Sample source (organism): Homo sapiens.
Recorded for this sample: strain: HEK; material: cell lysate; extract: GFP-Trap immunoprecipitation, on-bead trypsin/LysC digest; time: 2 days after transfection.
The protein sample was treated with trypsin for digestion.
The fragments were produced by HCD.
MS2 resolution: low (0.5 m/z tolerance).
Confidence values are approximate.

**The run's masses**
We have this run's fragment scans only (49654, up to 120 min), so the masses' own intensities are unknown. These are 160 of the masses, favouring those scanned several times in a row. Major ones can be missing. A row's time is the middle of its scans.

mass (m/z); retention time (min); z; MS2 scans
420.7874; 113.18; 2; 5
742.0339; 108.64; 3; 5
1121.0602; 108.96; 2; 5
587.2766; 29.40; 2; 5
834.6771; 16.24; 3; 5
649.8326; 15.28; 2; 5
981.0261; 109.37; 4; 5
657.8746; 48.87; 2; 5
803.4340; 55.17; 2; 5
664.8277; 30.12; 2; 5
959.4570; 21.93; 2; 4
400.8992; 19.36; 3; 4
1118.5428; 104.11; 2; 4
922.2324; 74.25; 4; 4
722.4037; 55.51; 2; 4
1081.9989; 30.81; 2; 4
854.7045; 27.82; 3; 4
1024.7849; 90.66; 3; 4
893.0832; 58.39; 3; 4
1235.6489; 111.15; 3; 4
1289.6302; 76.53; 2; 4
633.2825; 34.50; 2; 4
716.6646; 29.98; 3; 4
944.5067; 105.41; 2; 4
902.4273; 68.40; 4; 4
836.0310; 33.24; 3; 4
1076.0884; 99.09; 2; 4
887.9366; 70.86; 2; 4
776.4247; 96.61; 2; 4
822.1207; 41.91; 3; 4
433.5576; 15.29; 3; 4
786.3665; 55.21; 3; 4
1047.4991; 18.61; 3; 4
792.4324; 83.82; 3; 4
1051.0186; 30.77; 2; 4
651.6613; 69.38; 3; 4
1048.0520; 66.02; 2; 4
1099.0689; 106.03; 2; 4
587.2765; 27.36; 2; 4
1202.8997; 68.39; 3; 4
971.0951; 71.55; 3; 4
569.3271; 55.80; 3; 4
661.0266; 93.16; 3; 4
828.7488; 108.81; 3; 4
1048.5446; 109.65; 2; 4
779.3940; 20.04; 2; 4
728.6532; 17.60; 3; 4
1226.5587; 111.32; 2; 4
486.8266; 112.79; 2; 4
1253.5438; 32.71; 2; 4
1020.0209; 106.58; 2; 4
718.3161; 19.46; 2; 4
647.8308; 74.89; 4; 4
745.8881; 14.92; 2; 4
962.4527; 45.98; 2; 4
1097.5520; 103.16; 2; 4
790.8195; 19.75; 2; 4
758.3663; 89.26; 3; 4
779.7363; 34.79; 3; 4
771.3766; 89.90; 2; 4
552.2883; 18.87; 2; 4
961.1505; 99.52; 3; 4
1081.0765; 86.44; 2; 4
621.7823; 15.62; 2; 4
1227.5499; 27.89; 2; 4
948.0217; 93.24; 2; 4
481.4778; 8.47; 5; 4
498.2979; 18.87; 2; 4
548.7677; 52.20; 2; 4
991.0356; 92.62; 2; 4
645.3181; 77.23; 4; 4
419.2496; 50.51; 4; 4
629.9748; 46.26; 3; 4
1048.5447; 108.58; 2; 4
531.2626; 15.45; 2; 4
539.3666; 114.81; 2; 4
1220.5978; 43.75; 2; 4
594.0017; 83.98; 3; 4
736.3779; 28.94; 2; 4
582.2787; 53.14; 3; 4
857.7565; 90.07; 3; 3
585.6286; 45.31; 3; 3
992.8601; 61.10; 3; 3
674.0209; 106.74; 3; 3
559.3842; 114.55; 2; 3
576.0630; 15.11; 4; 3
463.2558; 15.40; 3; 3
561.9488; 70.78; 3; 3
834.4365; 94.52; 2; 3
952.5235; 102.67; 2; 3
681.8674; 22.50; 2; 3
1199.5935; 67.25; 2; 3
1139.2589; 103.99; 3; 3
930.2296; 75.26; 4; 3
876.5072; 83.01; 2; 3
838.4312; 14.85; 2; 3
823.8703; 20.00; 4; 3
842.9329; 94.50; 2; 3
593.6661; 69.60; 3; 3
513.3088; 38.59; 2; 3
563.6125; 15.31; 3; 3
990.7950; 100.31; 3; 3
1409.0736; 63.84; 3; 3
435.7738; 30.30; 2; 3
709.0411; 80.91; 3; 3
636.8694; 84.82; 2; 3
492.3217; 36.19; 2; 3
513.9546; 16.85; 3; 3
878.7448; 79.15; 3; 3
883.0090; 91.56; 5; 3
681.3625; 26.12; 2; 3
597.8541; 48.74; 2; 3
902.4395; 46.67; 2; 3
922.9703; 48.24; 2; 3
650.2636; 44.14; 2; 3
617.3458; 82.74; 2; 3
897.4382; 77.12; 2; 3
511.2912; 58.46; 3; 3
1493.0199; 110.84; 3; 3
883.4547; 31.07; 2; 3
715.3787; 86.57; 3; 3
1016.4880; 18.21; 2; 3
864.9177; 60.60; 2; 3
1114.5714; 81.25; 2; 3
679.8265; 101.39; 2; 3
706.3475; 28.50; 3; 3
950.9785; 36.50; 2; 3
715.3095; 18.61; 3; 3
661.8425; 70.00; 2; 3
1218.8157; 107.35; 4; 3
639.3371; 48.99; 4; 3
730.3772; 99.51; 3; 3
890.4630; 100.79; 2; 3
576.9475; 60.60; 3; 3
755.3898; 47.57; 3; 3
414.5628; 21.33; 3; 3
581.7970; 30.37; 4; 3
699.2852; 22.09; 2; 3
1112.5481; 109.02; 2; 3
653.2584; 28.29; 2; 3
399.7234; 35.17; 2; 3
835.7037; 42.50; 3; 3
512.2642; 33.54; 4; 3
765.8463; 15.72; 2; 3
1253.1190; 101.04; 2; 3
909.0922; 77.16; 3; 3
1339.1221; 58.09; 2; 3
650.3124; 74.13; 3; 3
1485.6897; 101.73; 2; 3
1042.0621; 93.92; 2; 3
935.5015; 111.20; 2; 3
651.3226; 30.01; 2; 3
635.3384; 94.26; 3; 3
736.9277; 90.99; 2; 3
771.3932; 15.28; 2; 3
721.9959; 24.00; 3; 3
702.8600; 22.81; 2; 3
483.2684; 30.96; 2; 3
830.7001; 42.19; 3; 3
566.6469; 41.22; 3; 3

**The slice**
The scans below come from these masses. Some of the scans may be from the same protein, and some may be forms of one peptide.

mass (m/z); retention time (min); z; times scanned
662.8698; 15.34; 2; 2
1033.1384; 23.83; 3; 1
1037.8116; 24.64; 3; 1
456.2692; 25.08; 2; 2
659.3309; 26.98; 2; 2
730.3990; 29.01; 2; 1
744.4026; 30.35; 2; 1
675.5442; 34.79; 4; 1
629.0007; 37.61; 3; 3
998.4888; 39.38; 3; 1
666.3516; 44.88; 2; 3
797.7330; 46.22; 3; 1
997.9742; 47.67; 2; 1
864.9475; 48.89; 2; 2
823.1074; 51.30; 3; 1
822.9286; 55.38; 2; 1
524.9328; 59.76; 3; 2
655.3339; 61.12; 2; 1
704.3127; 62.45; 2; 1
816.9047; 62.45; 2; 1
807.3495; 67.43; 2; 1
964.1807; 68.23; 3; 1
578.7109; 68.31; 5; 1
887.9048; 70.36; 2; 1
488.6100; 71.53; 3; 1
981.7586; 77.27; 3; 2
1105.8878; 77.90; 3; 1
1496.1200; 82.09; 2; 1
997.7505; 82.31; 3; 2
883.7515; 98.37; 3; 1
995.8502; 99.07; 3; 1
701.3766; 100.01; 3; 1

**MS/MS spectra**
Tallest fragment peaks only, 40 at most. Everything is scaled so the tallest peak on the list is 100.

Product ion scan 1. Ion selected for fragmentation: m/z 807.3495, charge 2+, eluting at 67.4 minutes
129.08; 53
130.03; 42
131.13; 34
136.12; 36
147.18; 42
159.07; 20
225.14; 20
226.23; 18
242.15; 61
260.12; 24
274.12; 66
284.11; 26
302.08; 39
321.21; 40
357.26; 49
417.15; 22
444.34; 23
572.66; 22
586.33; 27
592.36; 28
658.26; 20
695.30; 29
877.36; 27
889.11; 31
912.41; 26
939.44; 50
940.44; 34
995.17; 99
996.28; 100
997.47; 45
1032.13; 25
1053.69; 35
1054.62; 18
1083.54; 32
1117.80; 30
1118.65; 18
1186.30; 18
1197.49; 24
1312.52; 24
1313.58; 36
Matched peaks:
  147.18 y(1)
  321.21 y(3)
  592.36 y(6)
  695.30 y(7)
  939.44 y(9)
  1083.54 y(11)
  1197.49 y(12)
  1312.52 y(13)
  302.08 b(2)
  417.15 b(3)
  129.08 y(1)-H2O
  284.11 b(2)-H2O
  658.26 b(6)-NH3
  274.12 a(2)
  159.07 immonium W
  940.44 y(9) iso1
Candidates: {"DWDNSGPFCGTISSK": "90%"}

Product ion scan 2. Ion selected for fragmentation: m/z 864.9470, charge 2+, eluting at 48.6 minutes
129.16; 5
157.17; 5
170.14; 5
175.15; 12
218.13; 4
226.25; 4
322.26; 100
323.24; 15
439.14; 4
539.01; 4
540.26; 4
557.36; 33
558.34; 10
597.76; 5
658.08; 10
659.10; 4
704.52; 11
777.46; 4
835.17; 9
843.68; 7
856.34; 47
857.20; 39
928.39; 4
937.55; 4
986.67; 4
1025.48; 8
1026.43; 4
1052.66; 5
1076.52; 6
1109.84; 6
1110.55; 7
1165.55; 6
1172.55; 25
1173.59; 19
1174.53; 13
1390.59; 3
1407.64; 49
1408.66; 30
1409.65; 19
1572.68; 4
Matched peaks:
  175.15 y(1)
  322.26 y(2)
  704.52 y(6)
  928.39 y(8)
  1172.55 y(10)
  1572.68 y(14)
  557.36 b(5)
  1025.48 b(9)
  1407.64 b(13)
  157.17 y(1)-H2O
  540.26 b(5)-NH3
  1390.59 b(13)-NH3
  129.16 a(1)
  856.34 precursor-H2O++
  558.34 b(5) iso1
  1026.43 b(9) iso1
  1173.59 y(10) iso1
  1408.66 b(13) iso1
Candidates: {"RLTADMISHPLGDFR": "90%"}

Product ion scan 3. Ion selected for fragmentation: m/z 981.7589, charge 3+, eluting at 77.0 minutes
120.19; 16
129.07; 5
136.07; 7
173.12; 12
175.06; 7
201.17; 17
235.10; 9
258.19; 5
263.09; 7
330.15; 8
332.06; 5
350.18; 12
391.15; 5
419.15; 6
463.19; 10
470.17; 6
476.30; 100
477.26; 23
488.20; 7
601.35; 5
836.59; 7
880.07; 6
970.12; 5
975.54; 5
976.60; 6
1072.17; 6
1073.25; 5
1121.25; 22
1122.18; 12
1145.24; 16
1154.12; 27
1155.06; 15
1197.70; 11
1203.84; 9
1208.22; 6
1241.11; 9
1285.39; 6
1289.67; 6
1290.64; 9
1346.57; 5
Matched peaks: no ion series assigned
Candidates: unknown

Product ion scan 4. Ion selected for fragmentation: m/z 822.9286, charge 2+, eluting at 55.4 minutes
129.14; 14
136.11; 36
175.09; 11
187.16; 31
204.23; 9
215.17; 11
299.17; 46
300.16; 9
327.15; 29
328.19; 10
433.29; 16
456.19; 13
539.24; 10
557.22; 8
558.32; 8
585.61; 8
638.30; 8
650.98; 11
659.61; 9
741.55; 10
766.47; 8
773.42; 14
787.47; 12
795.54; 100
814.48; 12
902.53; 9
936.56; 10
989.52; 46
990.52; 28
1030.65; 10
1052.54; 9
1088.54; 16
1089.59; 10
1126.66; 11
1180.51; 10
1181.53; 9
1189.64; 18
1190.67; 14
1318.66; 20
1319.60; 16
Matched peaks:
  787.47 y(7)
  902.53 y(8)
  989.52 y(9)
  1088.54 y(10)
  1189.64 y(11)
  1318.66 y(12)
  741.55 y(13)++
  327.15 b(2)
  456.19 b(3)
  557.22 b(4)
  129.14 y(1)-H2O
  558.32 y(5)-NH3
  650.98 y(12)-H2O++
  539.24 b(4)-H2O
  638.30 b(5)-H2O
  1052.54 b(9)-H2O
  299.17 a(2)
  990.52 y(9) iso1
  1089.59 y(10) iso1
  1190.67 y(11) iso1
  1319.60 y(12) iso1
Candidates: {"YYETVSDVLNSVKK": "99%"}

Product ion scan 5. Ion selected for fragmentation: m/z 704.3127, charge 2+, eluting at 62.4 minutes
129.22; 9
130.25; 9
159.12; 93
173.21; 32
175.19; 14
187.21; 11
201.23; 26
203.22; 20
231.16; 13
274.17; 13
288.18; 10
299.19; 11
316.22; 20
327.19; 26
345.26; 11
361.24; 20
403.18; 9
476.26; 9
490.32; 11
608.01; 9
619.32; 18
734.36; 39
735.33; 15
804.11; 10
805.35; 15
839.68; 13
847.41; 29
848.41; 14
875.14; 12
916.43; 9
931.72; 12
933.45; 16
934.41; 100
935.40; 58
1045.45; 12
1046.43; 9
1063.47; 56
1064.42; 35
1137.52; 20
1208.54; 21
Matched peaks:
  175.19 y(1)
  361.24 y(2)
  490.32 y(3)
  619.32 y(4)
  734.36 y(5)
  847.41 y(6)
  934.41 y(7)
  1063.47 y(8)
  345.26 b(3)
  916.43 y(7)-H2O
  1045.45 y(8)-H2O
  327.19 b(3)-H2O
  735.33 y(5) iso1
  848.41 y(6) iso1
  935.40 y(7) iso1
  1064.42 y(8) iso1
Candidates: {"ASWESLDEEWR": "99%"}

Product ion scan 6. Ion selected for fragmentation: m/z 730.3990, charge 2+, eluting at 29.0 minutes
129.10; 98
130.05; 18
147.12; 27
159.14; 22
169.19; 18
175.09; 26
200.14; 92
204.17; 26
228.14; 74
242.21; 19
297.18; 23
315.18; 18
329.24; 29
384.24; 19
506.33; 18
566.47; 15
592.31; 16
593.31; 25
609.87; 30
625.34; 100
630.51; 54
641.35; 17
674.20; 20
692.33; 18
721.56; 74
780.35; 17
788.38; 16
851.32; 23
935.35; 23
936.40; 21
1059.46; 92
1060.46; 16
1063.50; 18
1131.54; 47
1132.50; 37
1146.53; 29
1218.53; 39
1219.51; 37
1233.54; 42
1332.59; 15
Matched peaks:
  147.12 y(1)
  204.17 y(2)
  506.33 y(5)
  593.31 y(6)
  692.33 y(7)
  935.35 y(9)
  1131.54 y(11)
  566.47 y(11)++
  1218.53 y(12)
  609.87 y(12)++
  242.21 b(2)
  329.24 b(3)
  129.10 y(1)-H2O
  315.18 y(3)-NH3
  721.56 precursor-H2O++
  159.14 immonium W
  1132.50 y(11) iso1
  1219.51 y(12) iso1
Candidates: {"KLSPVGWVSSSQGK": "99%"}

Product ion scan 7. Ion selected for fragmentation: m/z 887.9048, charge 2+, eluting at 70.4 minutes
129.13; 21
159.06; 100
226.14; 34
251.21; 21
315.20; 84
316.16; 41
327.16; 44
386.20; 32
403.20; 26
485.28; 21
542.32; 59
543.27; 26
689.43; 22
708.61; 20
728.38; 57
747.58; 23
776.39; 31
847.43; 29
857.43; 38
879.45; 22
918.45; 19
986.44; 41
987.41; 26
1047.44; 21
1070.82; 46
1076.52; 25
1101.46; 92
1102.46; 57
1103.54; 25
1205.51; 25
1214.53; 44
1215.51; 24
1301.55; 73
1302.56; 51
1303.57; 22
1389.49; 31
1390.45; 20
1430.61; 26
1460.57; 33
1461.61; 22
Against scan 5, this peptide measures about 367.18 Da heavier. Shifted by that mass: scan 5's y(1) to 542.32 (y(5) here), y(2) to 728.38 (y(6) here), y(3) to 857.43 (y(7) here), y(4) to 986.44 (y(8) here), y(5) to 1101.46 (y(9) here).
Matched peaks:
  315.20 y(3)
  386.20 y(4)
  542.32 y(5)
  728.38 y(6)
  857.43 y(7)
  986.44 y(8)
  1101.46 y(9)
  1214.53 y(10)
  1301.55 y(11)
  1430.61 y(12)
  918.45 b(8)
  1047.44 b(9)
  1389.49 b(11)
  1460.57 b(12)
  327.16 b(3)-H2O
  1205.51 a(10)
  987.41 y(8) iso1
  1102.46 y(9) iso1
  1302.56 y(11) iso1
  1390.45 b(11) iso1
  1461.61 b(12) iso1
Candidates: {"ASWESLDEEWRAPQA": "99%"}

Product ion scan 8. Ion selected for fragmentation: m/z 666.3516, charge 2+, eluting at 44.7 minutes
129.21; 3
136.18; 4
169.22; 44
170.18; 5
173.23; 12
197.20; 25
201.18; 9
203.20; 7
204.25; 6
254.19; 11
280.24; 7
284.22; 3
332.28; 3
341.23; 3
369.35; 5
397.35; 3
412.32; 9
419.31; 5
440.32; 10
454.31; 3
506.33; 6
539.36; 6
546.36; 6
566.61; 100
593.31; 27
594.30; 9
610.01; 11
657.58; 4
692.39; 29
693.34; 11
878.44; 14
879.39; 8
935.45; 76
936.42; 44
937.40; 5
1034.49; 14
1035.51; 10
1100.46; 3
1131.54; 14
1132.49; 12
Compared with scan 6, the neutral mass is about 128.09 Da lighter. Recurring here: that scan's y(5), y(6), y(7), y(9), y(11), y(11)++ and y(12)++. Shifted by that mass: that scan's b(3) to 201.18 (b(2) here).
Matched peaks:
  332.28 y(3)
  419.31 y(4)
  506.33 y(5)
  593.31 y(6)
  692.39 y(7)
  878.44 y(8)
  935.45 y(9)
  1034.49 y(10)
  1131.54 y(11)
  566.61 y(11)++
  610.01 y(12)++
  201.18 b(2)
  397.35 b(4)
  454.31 b(5)
  129.21 y(1)-H2O
  280.24 b(3)-H2O
  173.23 a(2)
  369.35 a(4)
  657.58 precursor-H2O++
  594.30 y(6) iso1
  693.34 y(7) iso1
  879.39 y(8) iso1
  936.42 y(9) iso1
  1035.51 y(10) iso1
  1132.49 y(11) iso1
Candidates: {"LSPVGWVSSSQGK": "99%"}

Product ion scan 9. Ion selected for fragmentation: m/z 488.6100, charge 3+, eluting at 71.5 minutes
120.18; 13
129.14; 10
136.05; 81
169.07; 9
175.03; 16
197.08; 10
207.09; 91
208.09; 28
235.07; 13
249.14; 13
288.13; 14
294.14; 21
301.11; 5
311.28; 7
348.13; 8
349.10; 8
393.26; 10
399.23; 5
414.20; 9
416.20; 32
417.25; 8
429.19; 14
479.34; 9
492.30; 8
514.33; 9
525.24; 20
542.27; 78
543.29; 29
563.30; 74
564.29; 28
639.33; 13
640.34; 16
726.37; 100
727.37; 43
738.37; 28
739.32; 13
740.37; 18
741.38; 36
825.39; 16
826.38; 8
Matched peaks:
  175.03 y(1)
  288.13 y(2)
  416.20 y(3)
  563.30 y(4)
  726.37 y(5)
  825.39 y(6)
  429.19 b(3)
  542.27 b(4)
  639.33 b(5)
  738.37 b(6)
  399.23 y(3)-NH3
  311.28 b(5)-H2O++
  525.24 b(4)-NH3 or b(8)++
  120.18 immonium F
  136.05 immonium Y
  417.25 y(3) iso1
  543.29 b(4) iso1
  564.29 y(4) iso1
  727.37 y(5) iso1
  739.32 b(6) iso1
  826.38 y(6) iso1
Candidates: {"KWNLPVYFQIR": "99%"}

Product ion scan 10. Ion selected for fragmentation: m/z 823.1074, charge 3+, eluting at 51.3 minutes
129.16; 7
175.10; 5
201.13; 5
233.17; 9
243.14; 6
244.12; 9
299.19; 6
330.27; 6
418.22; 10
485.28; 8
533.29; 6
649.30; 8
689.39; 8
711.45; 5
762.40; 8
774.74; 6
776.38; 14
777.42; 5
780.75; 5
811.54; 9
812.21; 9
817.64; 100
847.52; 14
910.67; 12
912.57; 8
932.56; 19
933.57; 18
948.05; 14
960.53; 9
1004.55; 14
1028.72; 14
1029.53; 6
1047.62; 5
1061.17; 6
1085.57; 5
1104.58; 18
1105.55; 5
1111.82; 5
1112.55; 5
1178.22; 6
Matched peaks:
  244.12 y(2)
  533.29 y(10)++
  711.45 y(13)++
  910.67 y(17)++
  1028.72 y(19)++
  1085.57 y(20)++
  780.75 y(22)+++
  299.19 b(3)
  1112.55 b(21)++
  129.16 y(1)-H2O
Candidates: {"QGLLHVGDIIKEVNGHEVGNNPK": "90%"}

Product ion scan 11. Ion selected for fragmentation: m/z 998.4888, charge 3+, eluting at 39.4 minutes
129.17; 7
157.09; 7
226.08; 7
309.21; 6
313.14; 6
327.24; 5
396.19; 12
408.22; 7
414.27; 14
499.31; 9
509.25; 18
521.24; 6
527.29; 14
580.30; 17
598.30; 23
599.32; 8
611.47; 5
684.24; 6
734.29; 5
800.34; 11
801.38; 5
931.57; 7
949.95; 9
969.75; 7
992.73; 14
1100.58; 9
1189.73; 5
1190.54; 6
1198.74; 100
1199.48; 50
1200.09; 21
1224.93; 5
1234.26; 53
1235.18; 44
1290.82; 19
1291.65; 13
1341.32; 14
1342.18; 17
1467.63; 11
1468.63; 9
Matched peaks:
  800.34 y(7)
  1467.63 y(14)
  1100.58 y(21)++
  1198.74 y(23)++
  1234.26 y(24)++
  1290.82 y(25)++
  1341.32 y(26)++
  969.75 y(28)+++
  313.14 b(3)
  414.27 b(4)
  527.29 b(5)
  598.30 b(6)
  129.17 y(1)-H2O
  1189.73 y(23)-H2O++
  1224.93 y(24)-H2O++
  396.19 b(4)-H2O
  509.25 b(5)-H2O
  580.30 b(6)-H2O
  157.09 a(2)
  499.31 a(5)
  949.95 y(18)++ or b(28)+++
  992.73 precursor-H2O+++
  599.32 b(6) iso1
  801.38 y(7) iso1
  1468.63 y(14) iso1
Candidates: {"SPQTLAPVGEDAMKTPSPAAEDAREPEAK": "90%"}

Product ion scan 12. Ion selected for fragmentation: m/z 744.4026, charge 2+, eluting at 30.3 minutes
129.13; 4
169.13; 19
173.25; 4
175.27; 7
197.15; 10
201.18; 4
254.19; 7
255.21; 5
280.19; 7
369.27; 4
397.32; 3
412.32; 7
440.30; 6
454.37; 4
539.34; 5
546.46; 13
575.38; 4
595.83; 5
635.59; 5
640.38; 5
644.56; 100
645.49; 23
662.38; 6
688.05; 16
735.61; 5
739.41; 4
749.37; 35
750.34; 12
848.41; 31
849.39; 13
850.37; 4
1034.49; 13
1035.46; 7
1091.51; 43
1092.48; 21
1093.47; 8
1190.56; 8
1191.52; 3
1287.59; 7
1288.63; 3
Against scan 8, this peptide measures about 156.10 Da heavier. The peaks in common include scan 8's b(2), b(4) and b(5). Shifted by that mass: scan 8's y(4) to 575.38 (y(5) here), y(5) to 662.38 (y(6) here), y(6) to 749.37 (y(7) here), y(7) to 848.41 (y(8) here), y(8) to 1034.49 (y(9) here).
Matched peaks:
  175.27 y(1)
  575.38 y(5)
  662.38 y(6)
  749.37 y(7)
  848.41 y(8)
  1034.49 y(9)
  1091.51 y(10)
  546.46 y(10)++
  1190.56 y(11)
  595.83 y(11)++
  1287.59 y(12)
  644.56 y(12)++
  688.05 y(13)++
  201.18 b(2)
  397.32 b(4)
  454.37 b(5)
  640.38 b(6)
  739.41 b(7)
  280.19 b(3)-H2O
  369.27 a(4)
  750.34 y(7) iso1
  849.39 y(8) iso1
  1035.46 y(9) iso1
  1092.48 y(10) iso1
  1191.52 y(11) iso1
  1288.63 y(12) iso1
Candidates: {"LSPVGWVSSSQGKR": "99%"}

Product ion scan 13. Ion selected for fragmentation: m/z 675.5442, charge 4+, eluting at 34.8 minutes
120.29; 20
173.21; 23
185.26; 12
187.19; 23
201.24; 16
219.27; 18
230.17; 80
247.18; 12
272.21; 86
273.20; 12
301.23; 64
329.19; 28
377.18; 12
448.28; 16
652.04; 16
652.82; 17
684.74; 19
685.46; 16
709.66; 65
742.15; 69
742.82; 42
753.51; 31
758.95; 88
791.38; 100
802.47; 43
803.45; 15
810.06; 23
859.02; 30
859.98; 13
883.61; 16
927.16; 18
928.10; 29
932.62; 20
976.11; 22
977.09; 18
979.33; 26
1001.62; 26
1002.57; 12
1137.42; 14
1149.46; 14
Matched peaks:
  272.21 y(2)
  758.95 y(14)++
  802.47 y(15)++
  859.02 y(16)++
  932.62 y(17)++
  684.74 y(19)+++
  742.15 y(21)+++
  791.38 y(22)+++
  230.17 b(3)
  329.19 b(4)
  652.82 y(13)-H3PO4++
  753.51 y(15)-H3PO4++
  883.61 y(17)-H3PO4++
  927.16 y(18)-H3PO4++
  301.23 a(4)
  448.28 a(5)
  120.29 immonium F
Candidates: {"GGDVFGDTSFLSNHGGSSGSTHRS[+79.9663]PR": "60%", "GGDVFGDTSFLSNHGGS[+79.9663]SGSTHRSPR": "10%", "GGDVFGDTSFLSNHGGSS[+79.9663]GSTHRSPR": "10%"}

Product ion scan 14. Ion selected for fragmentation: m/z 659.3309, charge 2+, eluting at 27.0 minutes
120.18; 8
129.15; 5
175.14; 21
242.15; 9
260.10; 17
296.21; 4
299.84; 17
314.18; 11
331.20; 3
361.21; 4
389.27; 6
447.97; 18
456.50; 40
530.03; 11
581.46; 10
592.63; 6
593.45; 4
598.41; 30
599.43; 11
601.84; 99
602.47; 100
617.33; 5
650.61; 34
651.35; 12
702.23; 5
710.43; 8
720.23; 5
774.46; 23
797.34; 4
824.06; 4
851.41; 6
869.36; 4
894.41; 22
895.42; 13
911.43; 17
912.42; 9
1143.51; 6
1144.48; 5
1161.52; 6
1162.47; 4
Matched peaks:
  175.14 y(1)
  331.20 y(2)
  598.41 y(5)
  911.43 y(8)
  456.50 y(8)++
  530.03 y(9)++
  601.84 y(11)++
  260.10 b(3)
  720.23 b(7)
  1143.51 b(11)
  314.18 y(2)-NH3
  581.46 y(5)-NH3
  710.43 y(6)-NH3
  797.34 y(7)-NH3
  894.41 y(8)-NH3
  242.15 b(3)-H2O
  389.27 b(4)-H2O
  702.23 b(7)-H2O
  650.61 precursor-H2O++
  120.18 immonium F
  599.43 y(5) iso1
  895.42 y(8)-NH3 iso1
  912.42 y(8) iso1
  1144.48 b(11) iso1
Candidates: {"DGSFPSEPGLRR": "99%"}

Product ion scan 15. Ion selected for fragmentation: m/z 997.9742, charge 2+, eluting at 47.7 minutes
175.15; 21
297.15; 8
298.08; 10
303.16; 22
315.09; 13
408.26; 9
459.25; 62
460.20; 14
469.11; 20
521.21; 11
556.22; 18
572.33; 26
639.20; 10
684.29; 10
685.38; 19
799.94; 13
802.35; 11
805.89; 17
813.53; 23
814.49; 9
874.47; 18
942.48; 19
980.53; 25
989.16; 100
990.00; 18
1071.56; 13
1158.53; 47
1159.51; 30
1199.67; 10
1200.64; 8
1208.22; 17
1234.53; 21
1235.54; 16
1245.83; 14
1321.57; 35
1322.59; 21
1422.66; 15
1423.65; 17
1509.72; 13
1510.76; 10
Matched peaks:
  175.15 y(1)
  303.16 y(2)
  459.25 y(4)
  572.33 y(5)
  685.38 y(6)
  813.53 y(7)
  942.48 y(8)
  1071.56 y(9)
  1158.53 y(10)
  1321.57 y(11)
  1422.66 y(12)
  1509.72 y(13)
  315.09 b(3)
  1423.65 b(13)
  297.15 b(3)-H2O
  298.08 b(3)-NH3
  469.11 b(5)-NH3
  556.22 b(6)-NH3
  989.16 precursor-H2O++
  460.20 y(4) iso1
  814.49 y(7) iso1
  1159.51 y(10) iso1
  1322.59 y(11) iso1
  1510.76 y(13) iso1
Candidates: {"QGEGNSTYSEEQLLGVQR": "99%"}

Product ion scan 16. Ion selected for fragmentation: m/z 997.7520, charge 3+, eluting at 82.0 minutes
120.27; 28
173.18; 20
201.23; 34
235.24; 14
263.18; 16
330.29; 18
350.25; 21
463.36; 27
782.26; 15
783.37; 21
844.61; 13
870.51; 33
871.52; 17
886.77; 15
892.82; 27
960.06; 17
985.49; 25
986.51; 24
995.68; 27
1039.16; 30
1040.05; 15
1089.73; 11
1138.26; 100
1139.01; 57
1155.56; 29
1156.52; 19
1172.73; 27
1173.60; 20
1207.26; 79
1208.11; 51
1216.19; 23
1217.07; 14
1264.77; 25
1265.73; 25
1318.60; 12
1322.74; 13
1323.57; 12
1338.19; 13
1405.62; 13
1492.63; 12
Matched peaks:
  783.37 y(7)
  870.51 y(8)
  985.49 y(9)
  1155.56 y(11)
  1318.60 y(12)
  1405.62 y(13)
  1492.63 y(14)
  995.68 y(19)++
  1039.16 y(20)++
  1089.73 y(21)++
  1138.26 y(22)++
  1322.74 y(25)++
  201.23 b(2)
  463.36 b(4)
  1207.26 b(23)++
  1172.73 y(23)-H3PO4++
  1216.19 y(24)-H3PO4++
  330.29 b(3)-H2O
  173.18 a(2)
  1264.77 b(13)-H3PO4 or y(24)++
  120.27 immonium F
  871.52 y(8) iso1
  1156.52 y(11) iso1
Candidates: {"LSFDSS[+79.9663]PTSSTDGHSSYGLDSGFCTISR": "70%", "LSFDS[+79.9663]SPTSSTDGHSSYGLDSGFCTISR": "5%"}

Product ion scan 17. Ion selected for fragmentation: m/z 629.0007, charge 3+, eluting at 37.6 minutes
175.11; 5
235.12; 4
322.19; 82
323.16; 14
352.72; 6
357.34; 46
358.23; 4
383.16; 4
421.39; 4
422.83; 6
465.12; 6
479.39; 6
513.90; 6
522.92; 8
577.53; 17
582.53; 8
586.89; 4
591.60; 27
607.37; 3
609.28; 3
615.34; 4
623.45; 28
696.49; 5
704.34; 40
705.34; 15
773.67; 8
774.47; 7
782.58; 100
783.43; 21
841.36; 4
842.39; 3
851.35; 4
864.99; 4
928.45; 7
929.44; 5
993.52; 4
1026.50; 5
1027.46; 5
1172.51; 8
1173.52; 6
Against scan 2, the neutral mass is about 156.10 Da heavier. Recurring here: scan 2's y(1), y(2), y(6), y(8) and y(10).
Matched peaks:
  175.11 y(1)
  322.19 y(2)
  607.37 y(5)
  704.34 y(6)
  352.72 y(6)++
  841.36 y(7)
  928.45 y(8)
  1172.51 y(10)
  586.89 y(10)++
  864.99 y(15)++
  357.34 b(6)++
  422.83 b(7)++
  479.39 b(8)++
  522.92 b(9)++
  591.60 b(10)++
  782.58 b(14)++
  1026.50 b(9)-H2O
  513.90 b(9)-H2O++
  705.34 y(6) iso1
  929.44 y(8) iso1
  1173.52 y(10) iso1
Candidates: {"RRLTADMISHPLGDFR": "99%"}

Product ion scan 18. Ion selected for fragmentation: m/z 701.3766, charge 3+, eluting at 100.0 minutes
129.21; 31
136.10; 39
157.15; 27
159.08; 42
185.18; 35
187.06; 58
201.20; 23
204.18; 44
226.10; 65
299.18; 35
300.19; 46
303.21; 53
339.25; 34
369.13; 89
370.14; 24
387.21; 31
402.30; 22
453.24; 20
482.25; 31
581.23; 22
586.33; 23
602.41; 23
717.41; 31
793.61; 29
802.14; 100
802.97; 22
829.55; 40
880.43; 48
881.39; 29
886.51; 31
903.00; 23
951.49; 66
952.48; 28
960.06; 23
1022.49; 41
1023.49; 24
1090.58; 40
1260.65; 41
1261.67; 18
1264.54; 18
Matched peaks:
  204.18 y(2)
  303.21 y(3)
  402.30 y(4)
  602.41 y(6)
  717.41 y(7)
  880.43 y(8)
  951.49 y(9)
  1022.49 y(10)
  1264.54 y(12)
  802.14 y(15)++
  187.06 b(2)
  300.19 b(3)
  387.21 b(4)
  369.13 b(4)-H2O
  482.25 b(5)-H2O
  159.08 a(2)
  136.10 immonium Y
  881.39 y(8) iso1
  1023.49 y(10) iso1
Candidates: {"N[+0.9840]AISLPQLNQAAYDSLVVGK": "95%"}

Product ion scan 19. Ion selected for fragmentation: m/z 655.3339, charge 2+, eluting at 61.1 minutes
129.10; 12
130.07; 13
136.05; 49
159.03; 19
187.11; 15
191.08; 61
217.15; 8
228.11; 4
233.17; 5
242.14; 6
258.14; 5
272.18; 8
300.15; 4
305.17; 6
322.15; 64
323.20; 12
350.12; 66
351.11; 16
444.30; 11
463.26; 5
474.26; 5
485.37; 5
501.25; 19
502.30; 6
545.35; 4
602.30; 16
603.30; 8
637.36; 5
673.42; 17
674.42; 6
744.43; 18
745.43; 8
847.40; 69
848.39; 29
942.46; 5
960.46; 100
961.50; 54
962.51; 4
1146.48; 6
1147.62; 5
Matched peaks:
  444.30 y(4)
  501.25 y(5)
  602.30 y(6)
  673.42 y(7)
  744.43 y(8)
  847.40 y(9)
  960.46 y(10)
  350.12 b(2)
  463.26 b(3)
  637.36 b(5)
  129.10 y(1)-H2O
  130.07 y(1)-NH3
  242.14 y(2)-H2O
  942.46 y(10)-H2O
  322.15 a(2)
  159.03 immonium W
  351.11 b(2) iso1
  502.30 y(5) iso1
  603.30 y(6) iso1
  674.42 y(7) iso1
  745.43 y(8) iso1
  961.50 y(10) iso1
Candidates: {"YWLCAATGPSIK": "90%"}

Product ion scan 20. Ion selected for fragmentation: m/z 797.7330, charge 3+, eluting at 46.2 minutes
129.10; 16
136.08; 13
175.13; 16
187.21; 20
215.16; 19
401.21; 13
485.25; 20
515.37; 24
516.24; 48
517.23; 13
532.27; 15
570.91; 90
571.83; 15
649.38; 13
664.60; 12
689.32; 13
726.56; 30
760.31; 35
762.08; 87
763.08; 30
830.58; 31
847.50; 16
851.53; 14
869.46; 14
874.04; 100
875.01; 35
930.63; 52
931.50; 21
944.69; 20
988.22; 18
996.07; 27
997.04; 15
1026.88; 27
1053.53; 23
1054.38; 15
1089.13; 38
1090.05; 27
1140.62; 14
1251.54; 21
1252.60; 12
Matched peaks:
  175.13 y(1)
  1140.62 y(9)
  570.91 y(9)++
  762.08 y(13)++
  830.58 y(14)++
  874.04 y(15)++
  930.63 y(16)++
  996.07 y(17)++
  664.60 y(17)+++
  1053.53 y(18)++
  1089.13 y(19)++
  726.56 y(19)+++
  760.31 y(20)+++
  215.16 b(2)
  401.21 b(4)
  532.27 b(5)
  869.46 b(8)
  1251.54 b(12)
  851.53 b(8)-H2O
  187.21 a(2)
  1252.60 b(12) iso1
Candidates: {"LTADMISHPLGDFRHTMHVGR": "90%"}

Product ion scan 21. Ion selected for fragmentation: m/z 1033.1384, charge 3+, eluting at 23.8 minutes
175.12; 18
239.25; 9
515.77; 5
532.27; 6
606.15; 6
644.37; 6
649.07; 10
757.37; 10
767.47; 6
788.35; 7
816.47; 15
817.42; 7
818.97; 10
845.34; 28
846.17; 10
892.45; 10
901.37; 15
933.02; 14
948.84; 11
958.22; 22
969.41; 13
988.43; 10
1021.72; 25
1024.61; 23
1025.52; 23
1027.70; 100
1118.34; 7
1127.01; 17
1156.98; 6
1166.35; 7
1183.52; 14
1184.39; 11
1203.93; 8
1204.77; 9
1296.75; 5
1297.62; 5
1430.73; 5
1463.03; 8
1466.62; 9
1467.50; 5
Matched peaks:
  175.12 y(1)
  644.37 y(6)
  788.35 y(8)
  845.34 y(9)
  1183.52 y(12)
  649.07 y(13)++
  816.47 y(16)++
  606.15 b(5)
  1466.62 b(14)
  901.37 b(17)++
  958.22 b(18)++
  1127.01 b(21)++
  892.45 b(17)-H2O++
  948.84 b(18)-H2O++
  818.97 b(16)-H2O++ or b(24)+++
  846.17 y(9) iso1
  1184.39 y(12) iso1
  1467.50 b(14) iso1
Candidates: {"HTMHVGRGGDVFGDTSFLSNHGGSSGSTHR": "90%"}

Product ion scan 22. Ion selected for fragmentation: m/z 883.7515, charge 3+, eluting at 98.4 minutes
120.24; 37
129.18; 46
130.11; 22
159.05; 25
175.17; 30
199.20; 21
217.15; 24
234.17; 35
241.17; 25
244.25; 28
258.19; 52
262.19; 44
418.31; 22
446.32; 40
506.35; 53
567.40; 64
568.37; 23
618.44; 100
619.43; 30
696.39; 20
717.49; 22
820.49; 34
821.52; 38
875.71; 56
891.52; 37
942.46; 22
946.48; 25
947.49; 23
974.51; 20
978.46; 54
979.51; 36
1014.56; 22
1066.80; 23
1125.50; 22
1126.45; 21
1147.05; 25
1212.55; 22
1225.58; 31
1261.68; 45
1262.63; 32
Matched peaks:
  234.17 y(2)
  618.44 y(6)
  717.49 y(7)
  820.49 y(8)
  978.46 y(10)
  1125.50 y(11)
  1212.55 y(12)
  262.19 b(2)
  129.18 y(1)-H2O
  217.15 y(2)-NH3
  244.25 b(2)-H2O
  418.31 b(4)-H2O
  446.32 y(9)++ or b(9)++
  891.52 y(9) or b(9)
  120.24 immonium F
  619.43 y(6) iso1
  979.51 y(10) iso1
Candidates: {"NFSSISAALEDSQSSFSACVPSLSSK": "90%"}

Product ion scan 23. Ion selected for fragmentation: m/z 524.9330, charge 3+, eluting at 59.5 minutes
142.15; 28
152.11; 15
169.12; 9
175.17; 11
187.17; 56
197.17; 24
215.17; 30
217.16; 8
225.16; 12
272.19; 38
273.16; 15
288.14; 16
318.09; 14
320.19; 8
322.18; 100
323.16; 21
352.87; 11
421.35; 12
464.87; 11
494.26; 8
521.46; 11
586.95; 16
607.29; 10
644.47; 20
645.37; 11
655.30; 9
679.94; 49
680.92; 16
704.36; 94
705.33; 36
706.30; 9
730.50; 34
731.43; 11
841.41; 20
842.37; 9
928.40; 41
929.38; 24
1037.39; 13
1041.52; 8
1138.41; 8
Against scan 2, the neutral mass is about 156.10 Da lighter. Shared peaks include that scan's y(1), y(2), y(6) and y(8).
Matched peaks:
  175.17 y(1)
  322.18 y(2)
  494.26 y(4)
  607.29 y(5)
  704.36 y(6)
  352.87 y(6)++
  841.41 y(7)
  421.35 y(7)++
  928.40 y(8)
  464.87 y(8)++
  1041.52 y(9)
  521.46 y(9)++
  586.95 y(10)++
  644.47 y(11)++
  679.94 y(12)++
  730.50 y(13)++
  215.17 b(2)
  197.17 b(2)-H2O
  187.17 a(2)
  705.33 y(6) iso1
  842.37 y(7) iso1
  929.38 y(8) iso1
Candidates: {"LTADMISHPLGDFR": "99%"}

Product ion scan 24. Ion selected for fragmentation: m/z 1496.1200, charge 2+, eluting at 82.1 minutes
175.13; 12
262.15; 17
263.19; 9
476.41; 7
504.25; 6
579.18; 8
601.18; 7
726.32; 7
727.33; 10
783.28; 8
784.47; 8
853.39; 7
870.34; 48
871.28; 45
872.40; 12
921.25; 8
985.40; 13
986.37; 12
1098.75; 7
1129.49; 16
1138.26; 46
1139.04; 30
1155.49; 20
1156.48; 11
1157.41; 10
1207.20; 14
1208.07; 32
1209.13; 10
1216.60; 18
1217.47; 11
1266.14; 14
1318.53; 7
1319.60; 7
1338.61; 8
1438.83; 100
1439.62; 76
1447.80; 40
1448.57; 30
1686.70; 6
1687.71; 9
Matched peaks:
  175.13 y(1)
  262.15 y(2)
  476.41 y(4)
  579.18 y(5)
  726.32 y(6)
  783.28 y(7)
  870.34 y(8)
  985.40 y(9)
  1155.49 y(11)
  1318.53 y(12)
  1686.70 y(16)
  1138.26 y(22)++
  1207.20 b(23)++
  853.39 y(8)-NH3
  1129.49 y(22)-H2O++ or y(22)-NH3++
  1156.48 y(11) iso1
  1319.60 y(12) iso1
Candidates: {"LSFDSS[+79.9663]PTSSTDGHSSYGLDSGFCTISR": "30%", "LSFDSSPTSS[+79.9663]TDGHSSYGLDSGFCTISR": "10%", "LSFDSSPTSSTDGHSS[+79.9663]YGLDSGFCTISR": "10%", "LSFDSSPTSSTDGHS[+79.9663]SYGLDSGFCTISR": "10%"}

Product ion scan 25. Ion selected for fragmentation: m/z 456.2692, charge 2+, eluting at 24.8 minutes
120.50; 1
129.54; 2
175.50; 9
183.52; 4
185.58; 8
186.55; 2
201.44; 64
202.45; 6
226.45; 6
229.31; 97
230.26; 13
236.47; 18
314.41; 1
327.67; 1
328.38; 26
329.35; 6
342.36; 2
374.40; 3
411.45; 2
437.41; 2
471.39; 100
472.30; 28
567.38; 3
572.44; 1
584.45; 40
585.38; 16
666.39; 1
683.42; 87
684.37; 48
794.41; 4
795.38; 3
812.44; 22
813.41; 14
Matched peaks:
  175.50 y(1)
  374.40 y(3)
  471.39 y(4)
  236.47 y(4)++
  584.45 y(5)
  683.42 y(6)
  342.36 y(6)++
  812.44 y(7)
  229.31 b(2)
  328.38 b(3)
  567.38 y(5)-NH3
  794.41 y(7)-H2O
  201.44 a(2)
  472.30 y(4) iso1
  585.38 y(5) iso1
  684.37 y(6) iso1
  813.41 y(7) iso1
Candidates: {"VEVLPQAR": "99%"}

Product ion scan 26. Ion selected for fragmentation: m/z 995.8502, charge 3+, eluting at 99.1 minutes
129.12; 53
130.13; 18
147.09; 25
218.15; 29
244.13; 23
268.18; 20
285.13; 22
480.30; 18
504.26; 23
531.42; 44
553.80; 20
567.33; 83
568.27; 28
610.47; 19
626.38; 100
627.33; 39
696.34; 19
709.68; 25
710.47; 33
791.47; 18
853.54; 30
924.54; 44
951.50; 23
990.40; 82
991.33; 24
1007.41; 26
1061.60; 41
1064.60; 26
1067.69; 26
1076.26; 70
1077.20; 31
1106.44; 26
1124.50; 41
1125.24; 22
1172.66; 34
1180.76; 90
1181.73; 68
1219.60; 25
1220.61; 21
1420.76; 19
Matched peaks:
  147.09 y(1)
  218.15 y(2)
  626.38 y(6)
  853.54 y(8)
  924.54 y(9)
  1061.60 y(10)
  531.42 y(10)++
  285.13 b(2)
  1007.41 b(8)
  504.26 b(8)++
  1106.44 b(9)
  553.80 b(9)++
  1219.60 b(10)
  610.47 b(10)++
  709.68 b(12)++
  1124.50 b(19)++
  1180.76 b(20)++
  129.12 y(1)-H2O
  268.18 b(2)-NH3
  791.47 b(13)++ or b(6)
  627.33 y(6) iso1
  1220.61 b(10) iso1
Candidates: {"QRPMFMSEVIQAYETLHANLPPTLAK": "99%"}

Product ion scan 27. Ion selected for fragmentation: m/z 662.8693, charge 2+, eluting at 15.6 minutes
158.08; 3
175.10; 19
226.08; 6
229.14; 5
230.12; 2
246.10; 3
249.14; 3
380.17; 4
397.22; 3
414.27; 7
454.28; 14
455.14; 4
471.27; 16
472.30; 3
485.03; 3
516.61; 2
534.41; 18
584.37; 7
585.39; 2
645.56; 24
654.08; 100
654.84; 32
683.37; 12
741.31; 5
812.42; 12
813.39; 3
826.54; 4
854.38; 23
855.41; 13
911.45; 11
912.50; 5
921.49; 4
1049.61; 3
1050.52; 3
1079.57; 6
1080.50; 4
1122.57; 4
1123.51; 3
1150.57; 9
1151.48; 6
Compared with scan 25, this peptide measures about 413.20 Da heavier. Shared peaks include that scan's y(1), y(4), y(5), y(6) and y(7). Shifted by that mass: that scan's b(3) to 741.31 (b(6) here).
Matched peaks:
  175.10 y(1)
  246.10 y(2)
  471.27 y(4)
  584.37 y(5)
  683.37 y(6)
  812.42 y(7)
  911.45 y(8)
  534.41 y(9)++
  414.27 b(3)
  741.31 b(6)
  854.38 b(7)
  1079.57 b(9)
  1150.57 b(10)
  158.08 y(1)-NH3
  229.14 y(2)-NH3
  454.28 y(4)-NH3
  1049.61 y(9)-H2O
  1050.52 y(9)-NH3
  397.22 b(3)-NH3
  1122.57 a(10)
  654.08 precursor-H2O++
  455.14 y(4)-NH3 iso1
  472.30 y(4) iso1
  585.39 y(5) iso1
  813.39 y(7) iso1
  855.41 b(7) iso1
  912.50 y(8) iso1
  1080.50 b(9) iso1
  1151.48 b(10) iso1
Candidates: {"QERVEVLPQAR": "99%"}

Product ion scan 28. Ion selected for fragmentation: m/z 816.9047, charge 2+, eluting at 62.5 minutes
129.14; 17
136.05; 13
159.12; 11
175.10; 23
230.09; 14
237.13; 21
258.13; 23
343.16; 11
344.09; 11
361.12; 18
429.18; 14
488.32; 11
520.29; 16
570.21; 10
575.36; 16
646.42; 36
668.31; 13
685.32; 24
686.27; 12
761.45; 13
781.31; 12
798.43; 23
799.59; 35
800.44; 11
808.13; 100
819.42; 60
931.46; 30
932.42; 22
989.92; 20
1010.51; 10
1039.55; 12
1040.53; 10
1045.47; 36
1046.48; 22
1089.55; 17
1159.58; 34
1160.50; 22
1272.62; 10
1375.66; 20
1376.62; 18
Matched peaks:
  175.10 y(1)
  488.32 y(4)
  575.36 y(5)
  646.42 y(6)
  761.45 y(7)
  931.46 y(9)
  1045.47 y(10)
  1159.58 y(11)
  1272.62 y(12)
  1375.66 y(13)
  258.13 b(2)
  361.12 b(3)
  343.16 b(3)-H2O
  344.09 b(3)-NH3
  570.21 b(5)-H2O
  685.32 b(6)-NH3
  230.09 a(2)
  808.13 precursor-H2O++
  686.27 b(6)-NH3 iso1
  932.42 y(9) iso1
  1046.48 y(10) iso1
  1160.50 y(11) iso1
  1376.62 y(13) iso1
Candidates: {"QECLNNIGDASSLIR": "90%"}

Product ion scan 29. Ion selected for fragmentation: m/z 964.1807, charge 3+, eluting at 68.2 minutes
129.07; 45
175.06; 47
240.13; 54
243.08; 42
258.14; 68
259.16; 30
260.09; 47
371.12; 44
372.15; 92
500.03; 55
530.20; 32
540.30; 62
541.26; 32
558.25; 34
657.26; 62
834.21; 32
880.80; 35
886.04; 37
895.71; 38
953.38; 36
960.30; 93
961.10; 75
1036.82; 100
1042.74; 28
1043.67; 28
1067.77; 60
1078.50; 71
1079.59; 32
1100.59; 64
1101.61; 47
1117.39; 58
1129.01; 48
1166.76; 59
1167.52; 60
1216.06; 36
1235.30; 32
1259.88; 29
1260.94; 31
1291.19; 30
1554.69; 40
Matched peaks:
  175.06 y(1)
  1100.59 y(9)
  960.30 y(16)++
  1067.77 y(18)++
  1117.39 y(19)++
  1166.76 y(20)++
  1259.88 y(21)++
  886.04 y(22)+++
  372.15 b(3)
  558.25 b(4)
  657.26 b(5)
  895.71 b(15)++
  953.38 b(8)-H2O
  1101.61 y(9) iso1
Candidates: {"YAHWVVSQPPDMHLKPLMTELLKR as its M+1 isotope": "90%"}

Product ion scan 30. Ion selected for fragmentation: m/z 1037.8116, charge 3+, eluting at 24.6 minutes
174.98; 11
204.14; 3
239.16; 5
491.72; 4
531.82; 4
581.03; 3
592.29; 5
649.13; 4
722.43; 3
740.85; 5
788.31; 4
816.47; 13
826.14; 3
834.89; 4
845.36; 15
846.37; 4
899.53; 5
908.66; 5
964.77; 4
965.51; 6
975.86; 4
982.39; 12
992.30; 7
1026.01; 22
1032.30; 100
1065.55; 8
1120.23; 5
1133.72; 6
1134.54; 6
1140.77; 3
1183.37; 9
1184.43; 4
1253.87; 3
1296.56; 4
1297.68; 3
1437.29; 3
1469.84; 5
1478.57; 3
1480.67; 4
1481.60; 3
Matched peaks:
  174.98 y(1)
  788.31 y(8)
  845.36 y(9)
  982.39 y(10)
  491.72 y(10)++
  1183.37 y(12)
  592.29 y(12)++
  1296.56 y(13)
  816.47 y(16)++
  975.86 y(19)++
  1437.29 y(28)++
  239.16 b(2)
  531.82 b(10)++
  1480.67 b(14)
  740.85 b(14)++
  834.89 b(16)++
  964.77 b(18)++
  1065.55 b(20)++
  899.53 b(17)-H2O++
  846.37 y(9) iso1
  1184.43 y(12) iso1
  1481.60 b(14) iso1
Candidates: {"HTMHVGR[+14.0157]GGDVFGDTSFLSNHGGSSGSTHR": "35%"}

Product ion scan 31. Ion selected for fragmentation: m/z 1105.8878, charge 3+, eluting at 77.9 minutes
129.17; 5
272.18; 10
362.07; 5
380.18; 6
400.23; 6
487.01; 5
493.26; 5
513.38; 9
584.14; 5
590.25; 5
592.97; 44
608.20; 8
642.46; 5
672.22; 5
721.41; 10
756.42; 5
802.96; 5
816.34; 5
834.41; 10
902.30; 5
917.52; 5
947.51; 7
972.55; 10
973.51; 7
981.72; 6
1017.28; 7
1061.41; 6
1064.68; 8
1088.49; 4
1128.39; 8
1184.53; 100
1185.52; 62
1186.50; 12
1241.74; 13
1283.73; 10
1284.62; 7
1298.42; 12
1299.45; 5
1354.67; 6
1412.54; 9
Matched peaks:
  272.18 y(2)
  400.23 y(3)
  513.38 y(4)
  756.42 y(6)
  972.55 y(8)
  487.01 y(8)++
  1184.53 y(10)
  592.97 y(10)++
  1283.73 y(11)
  642.46 y(11)++
  1064.68 y(19)++
  1128.39 y(20)++
  1241.74 y(22)++
  1298.42 y(23)++
  1412.54 y(25)++
  380.18 b(3)
  493.26 b(4)
  608.20 b(5)
  721.41 b(6)
  834.41 b(7)
  947.51 b(8)
  981.72 b(17)++
  1017.28 b(18)++
  362.07 b(3)-H2O
  590.25 b(5)-H2O
  816.34 b(7)-H2O
  973.51 y(8) iso1
  1185.52 y(10) iso1
  1284.62 y(11) iso1
Candidates: {"YSEIDIILLKGDVEEDEAVPDSEQDIKPR": "99%"}

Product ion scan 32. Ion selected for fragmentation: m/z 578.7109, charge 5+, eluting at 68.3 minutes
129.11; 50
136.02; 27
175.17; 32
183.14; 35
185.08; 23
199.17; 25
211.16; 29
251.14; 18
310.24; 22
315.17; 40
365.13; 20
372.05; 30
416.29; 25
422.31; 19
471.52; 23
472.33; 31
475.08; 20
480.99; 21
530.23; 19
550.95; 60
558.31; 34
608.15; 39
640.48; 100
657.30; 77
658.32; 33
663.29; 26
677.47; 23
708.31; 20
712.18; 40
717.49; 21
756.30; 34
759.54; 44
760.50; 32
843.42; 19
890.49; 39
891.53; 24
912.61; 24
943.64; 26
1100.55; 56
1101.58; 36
Matched peaks:
  175.17 y(1)
  416.29 y(3)
  759.54 y(6)
  890.49 y(7)
  1100.55 y(9)
  550.95 y(9)++
  608.15 y(15)+++
  712.18 y(18)+++
  372.05 b(3)
  558.31 b(4)
  657.30 b(5)
  756.30 b(6)
  843.42 b(7)
  422.31 b(7)++
  530.23 a(4)
  136.02 immonium Y
  891.53 y(7) iso1
  1101.58 y(9) iso1
Candidates: {"YAHWVVSQPPDMHLKPLMTELLKR": "99%"}

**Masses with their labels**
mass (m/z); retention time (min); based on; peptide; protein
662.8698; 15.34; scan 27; QERVEVLPQAR; CDC42EP1
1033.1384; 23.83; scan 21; HTMHVGRGGDVFGDTSFLSNHGGSSGSTHR; CDC42EP1
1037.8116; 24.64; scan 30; HTMHVGR[+14.0157]GGDVFGDTSFLSNHGGSSGSTHR (only a guess); CDC42EP1, if the peptide is right
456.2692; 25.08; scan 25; VEVLPQAR; CDC42EP1
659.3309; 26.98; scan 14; DGSFPSEPGLRR; CDC42EP1
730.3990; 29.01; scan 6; KLSPVGWVSSSQGK; CDC42EP1
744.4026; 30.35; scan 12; LSPVGWVSSSQGKR; CDC42EP1
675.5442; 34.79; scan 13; GGDVFGDTSFLSNHGGSSGSTHRS[+79.9663]PR (uncertain); CDC42EP1, if the peptide is right
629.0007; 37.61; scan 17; RRLTADMISHPLGDFR; CDC42EP1
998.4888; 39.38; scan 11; SPQTLAPVGEDAMKTPSPAAEDAREPEAK; SYMPK
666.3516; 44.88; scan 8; LSPVGWVSSSQGK; CDC42EP1
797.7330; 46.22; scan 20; LTADMISHPLGDFRHTMHVGR; CDC42EP1
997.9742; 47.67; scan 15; QGEGNSTYSEEQLLGVQR; DNAJC18
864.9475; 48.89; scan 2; RLTADMISHPLGDFR; CDC42EP1
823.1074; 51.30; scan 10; QGLLHVGDIIKEVNGHEVGNNPK; PALS2
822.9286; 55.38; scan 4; YYETVSDVLNSVKK; COG2
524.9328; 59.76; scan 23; LTADMISHPLGDFR; CDC42EP1
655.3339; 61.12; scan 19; YWLCAATGPSIK; RACK1
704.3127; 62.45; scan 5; ASWESLDEEWR; CDC42EP1
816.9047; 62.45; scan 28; QECLNNIGDASSLIR; TNPO2
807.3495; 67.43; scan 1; DWDNSGPFCGTISSK; PALS2
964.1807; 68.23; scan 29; YAHWVVSQPPDMHLKPLMTELLKR as its M+1 isotope; TNPO2
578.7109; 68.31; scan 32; YAHWVVSQPPDMHLKPLMTELLKR; TNPO2
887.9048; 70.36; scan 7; ASWESLDEEWRAPQA; CDC42EP1
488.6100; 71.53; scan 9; KWNLPVYFQIR; COG2
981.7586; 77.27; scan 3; no label; -
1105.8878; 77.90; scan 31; YSEIDIILLKGDVEEDEAVPDSEQDIKPR; TNPO2
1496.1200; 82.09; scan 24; LSFDSS[+79.9663]PTSSTDGHSSYGLDSGFCTISR (only a guess); CDC42EP1, if the peptide is right
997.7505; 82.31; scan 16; LSFDSS[+79.9663]PTSSTDGHSSYGLDSGFCTISR (uncertain); CDC42EP1, if the peptide is right
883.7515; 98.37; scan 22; NFSSISAALEDSQSSFSACVPSLSSK; COG2
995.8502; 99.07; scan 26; QRPMFMSEVIQAYETLHANLPPTLAK; SYMPK
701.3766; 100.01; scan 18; N[+0.9840]AISLPQLNQAAYDSLVVGK; CDC42EP1

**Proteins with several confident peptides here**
- Scans 1 and 10: 2 peptides of Protein PALS2 (PALS2, Q9NZW5). These scans cover residues 166-188 and 290-304 of its 540 residues.
- Scans 2, 5, 6, 7, 8, 12, 14, 17, 18, 20, 21, 23, 25 and 27: 14 peptides of Cdc42 effector protein 1 (CDC42EP1, Q00587). These scans cover residues 17-76, 118-137, 178-189 and 338-363 of its 391 residues. Scans 13, 16, 24 and 30 may belong here too.
- Scans 4, 9 and 22: 3 peptides of Conserved oligomeric Golgi complex subunit 2 (COG2, Q14746). These scans cover residues 379-389, 545-570 and 646-659 of its 738 residues.
- Scans 11 and 26: 2 peptides of Symplekin (SYMPK, Q92797). These scans cover residues 266-291 and 1243-1271 of its 1274 residues.
- Scans 28, 29, 31 and 32: 3 peptides of Transportin-2 (TNPO2, O14787). These scans cover residues 91-105, 308-336 and 462-485 of its 897 residues.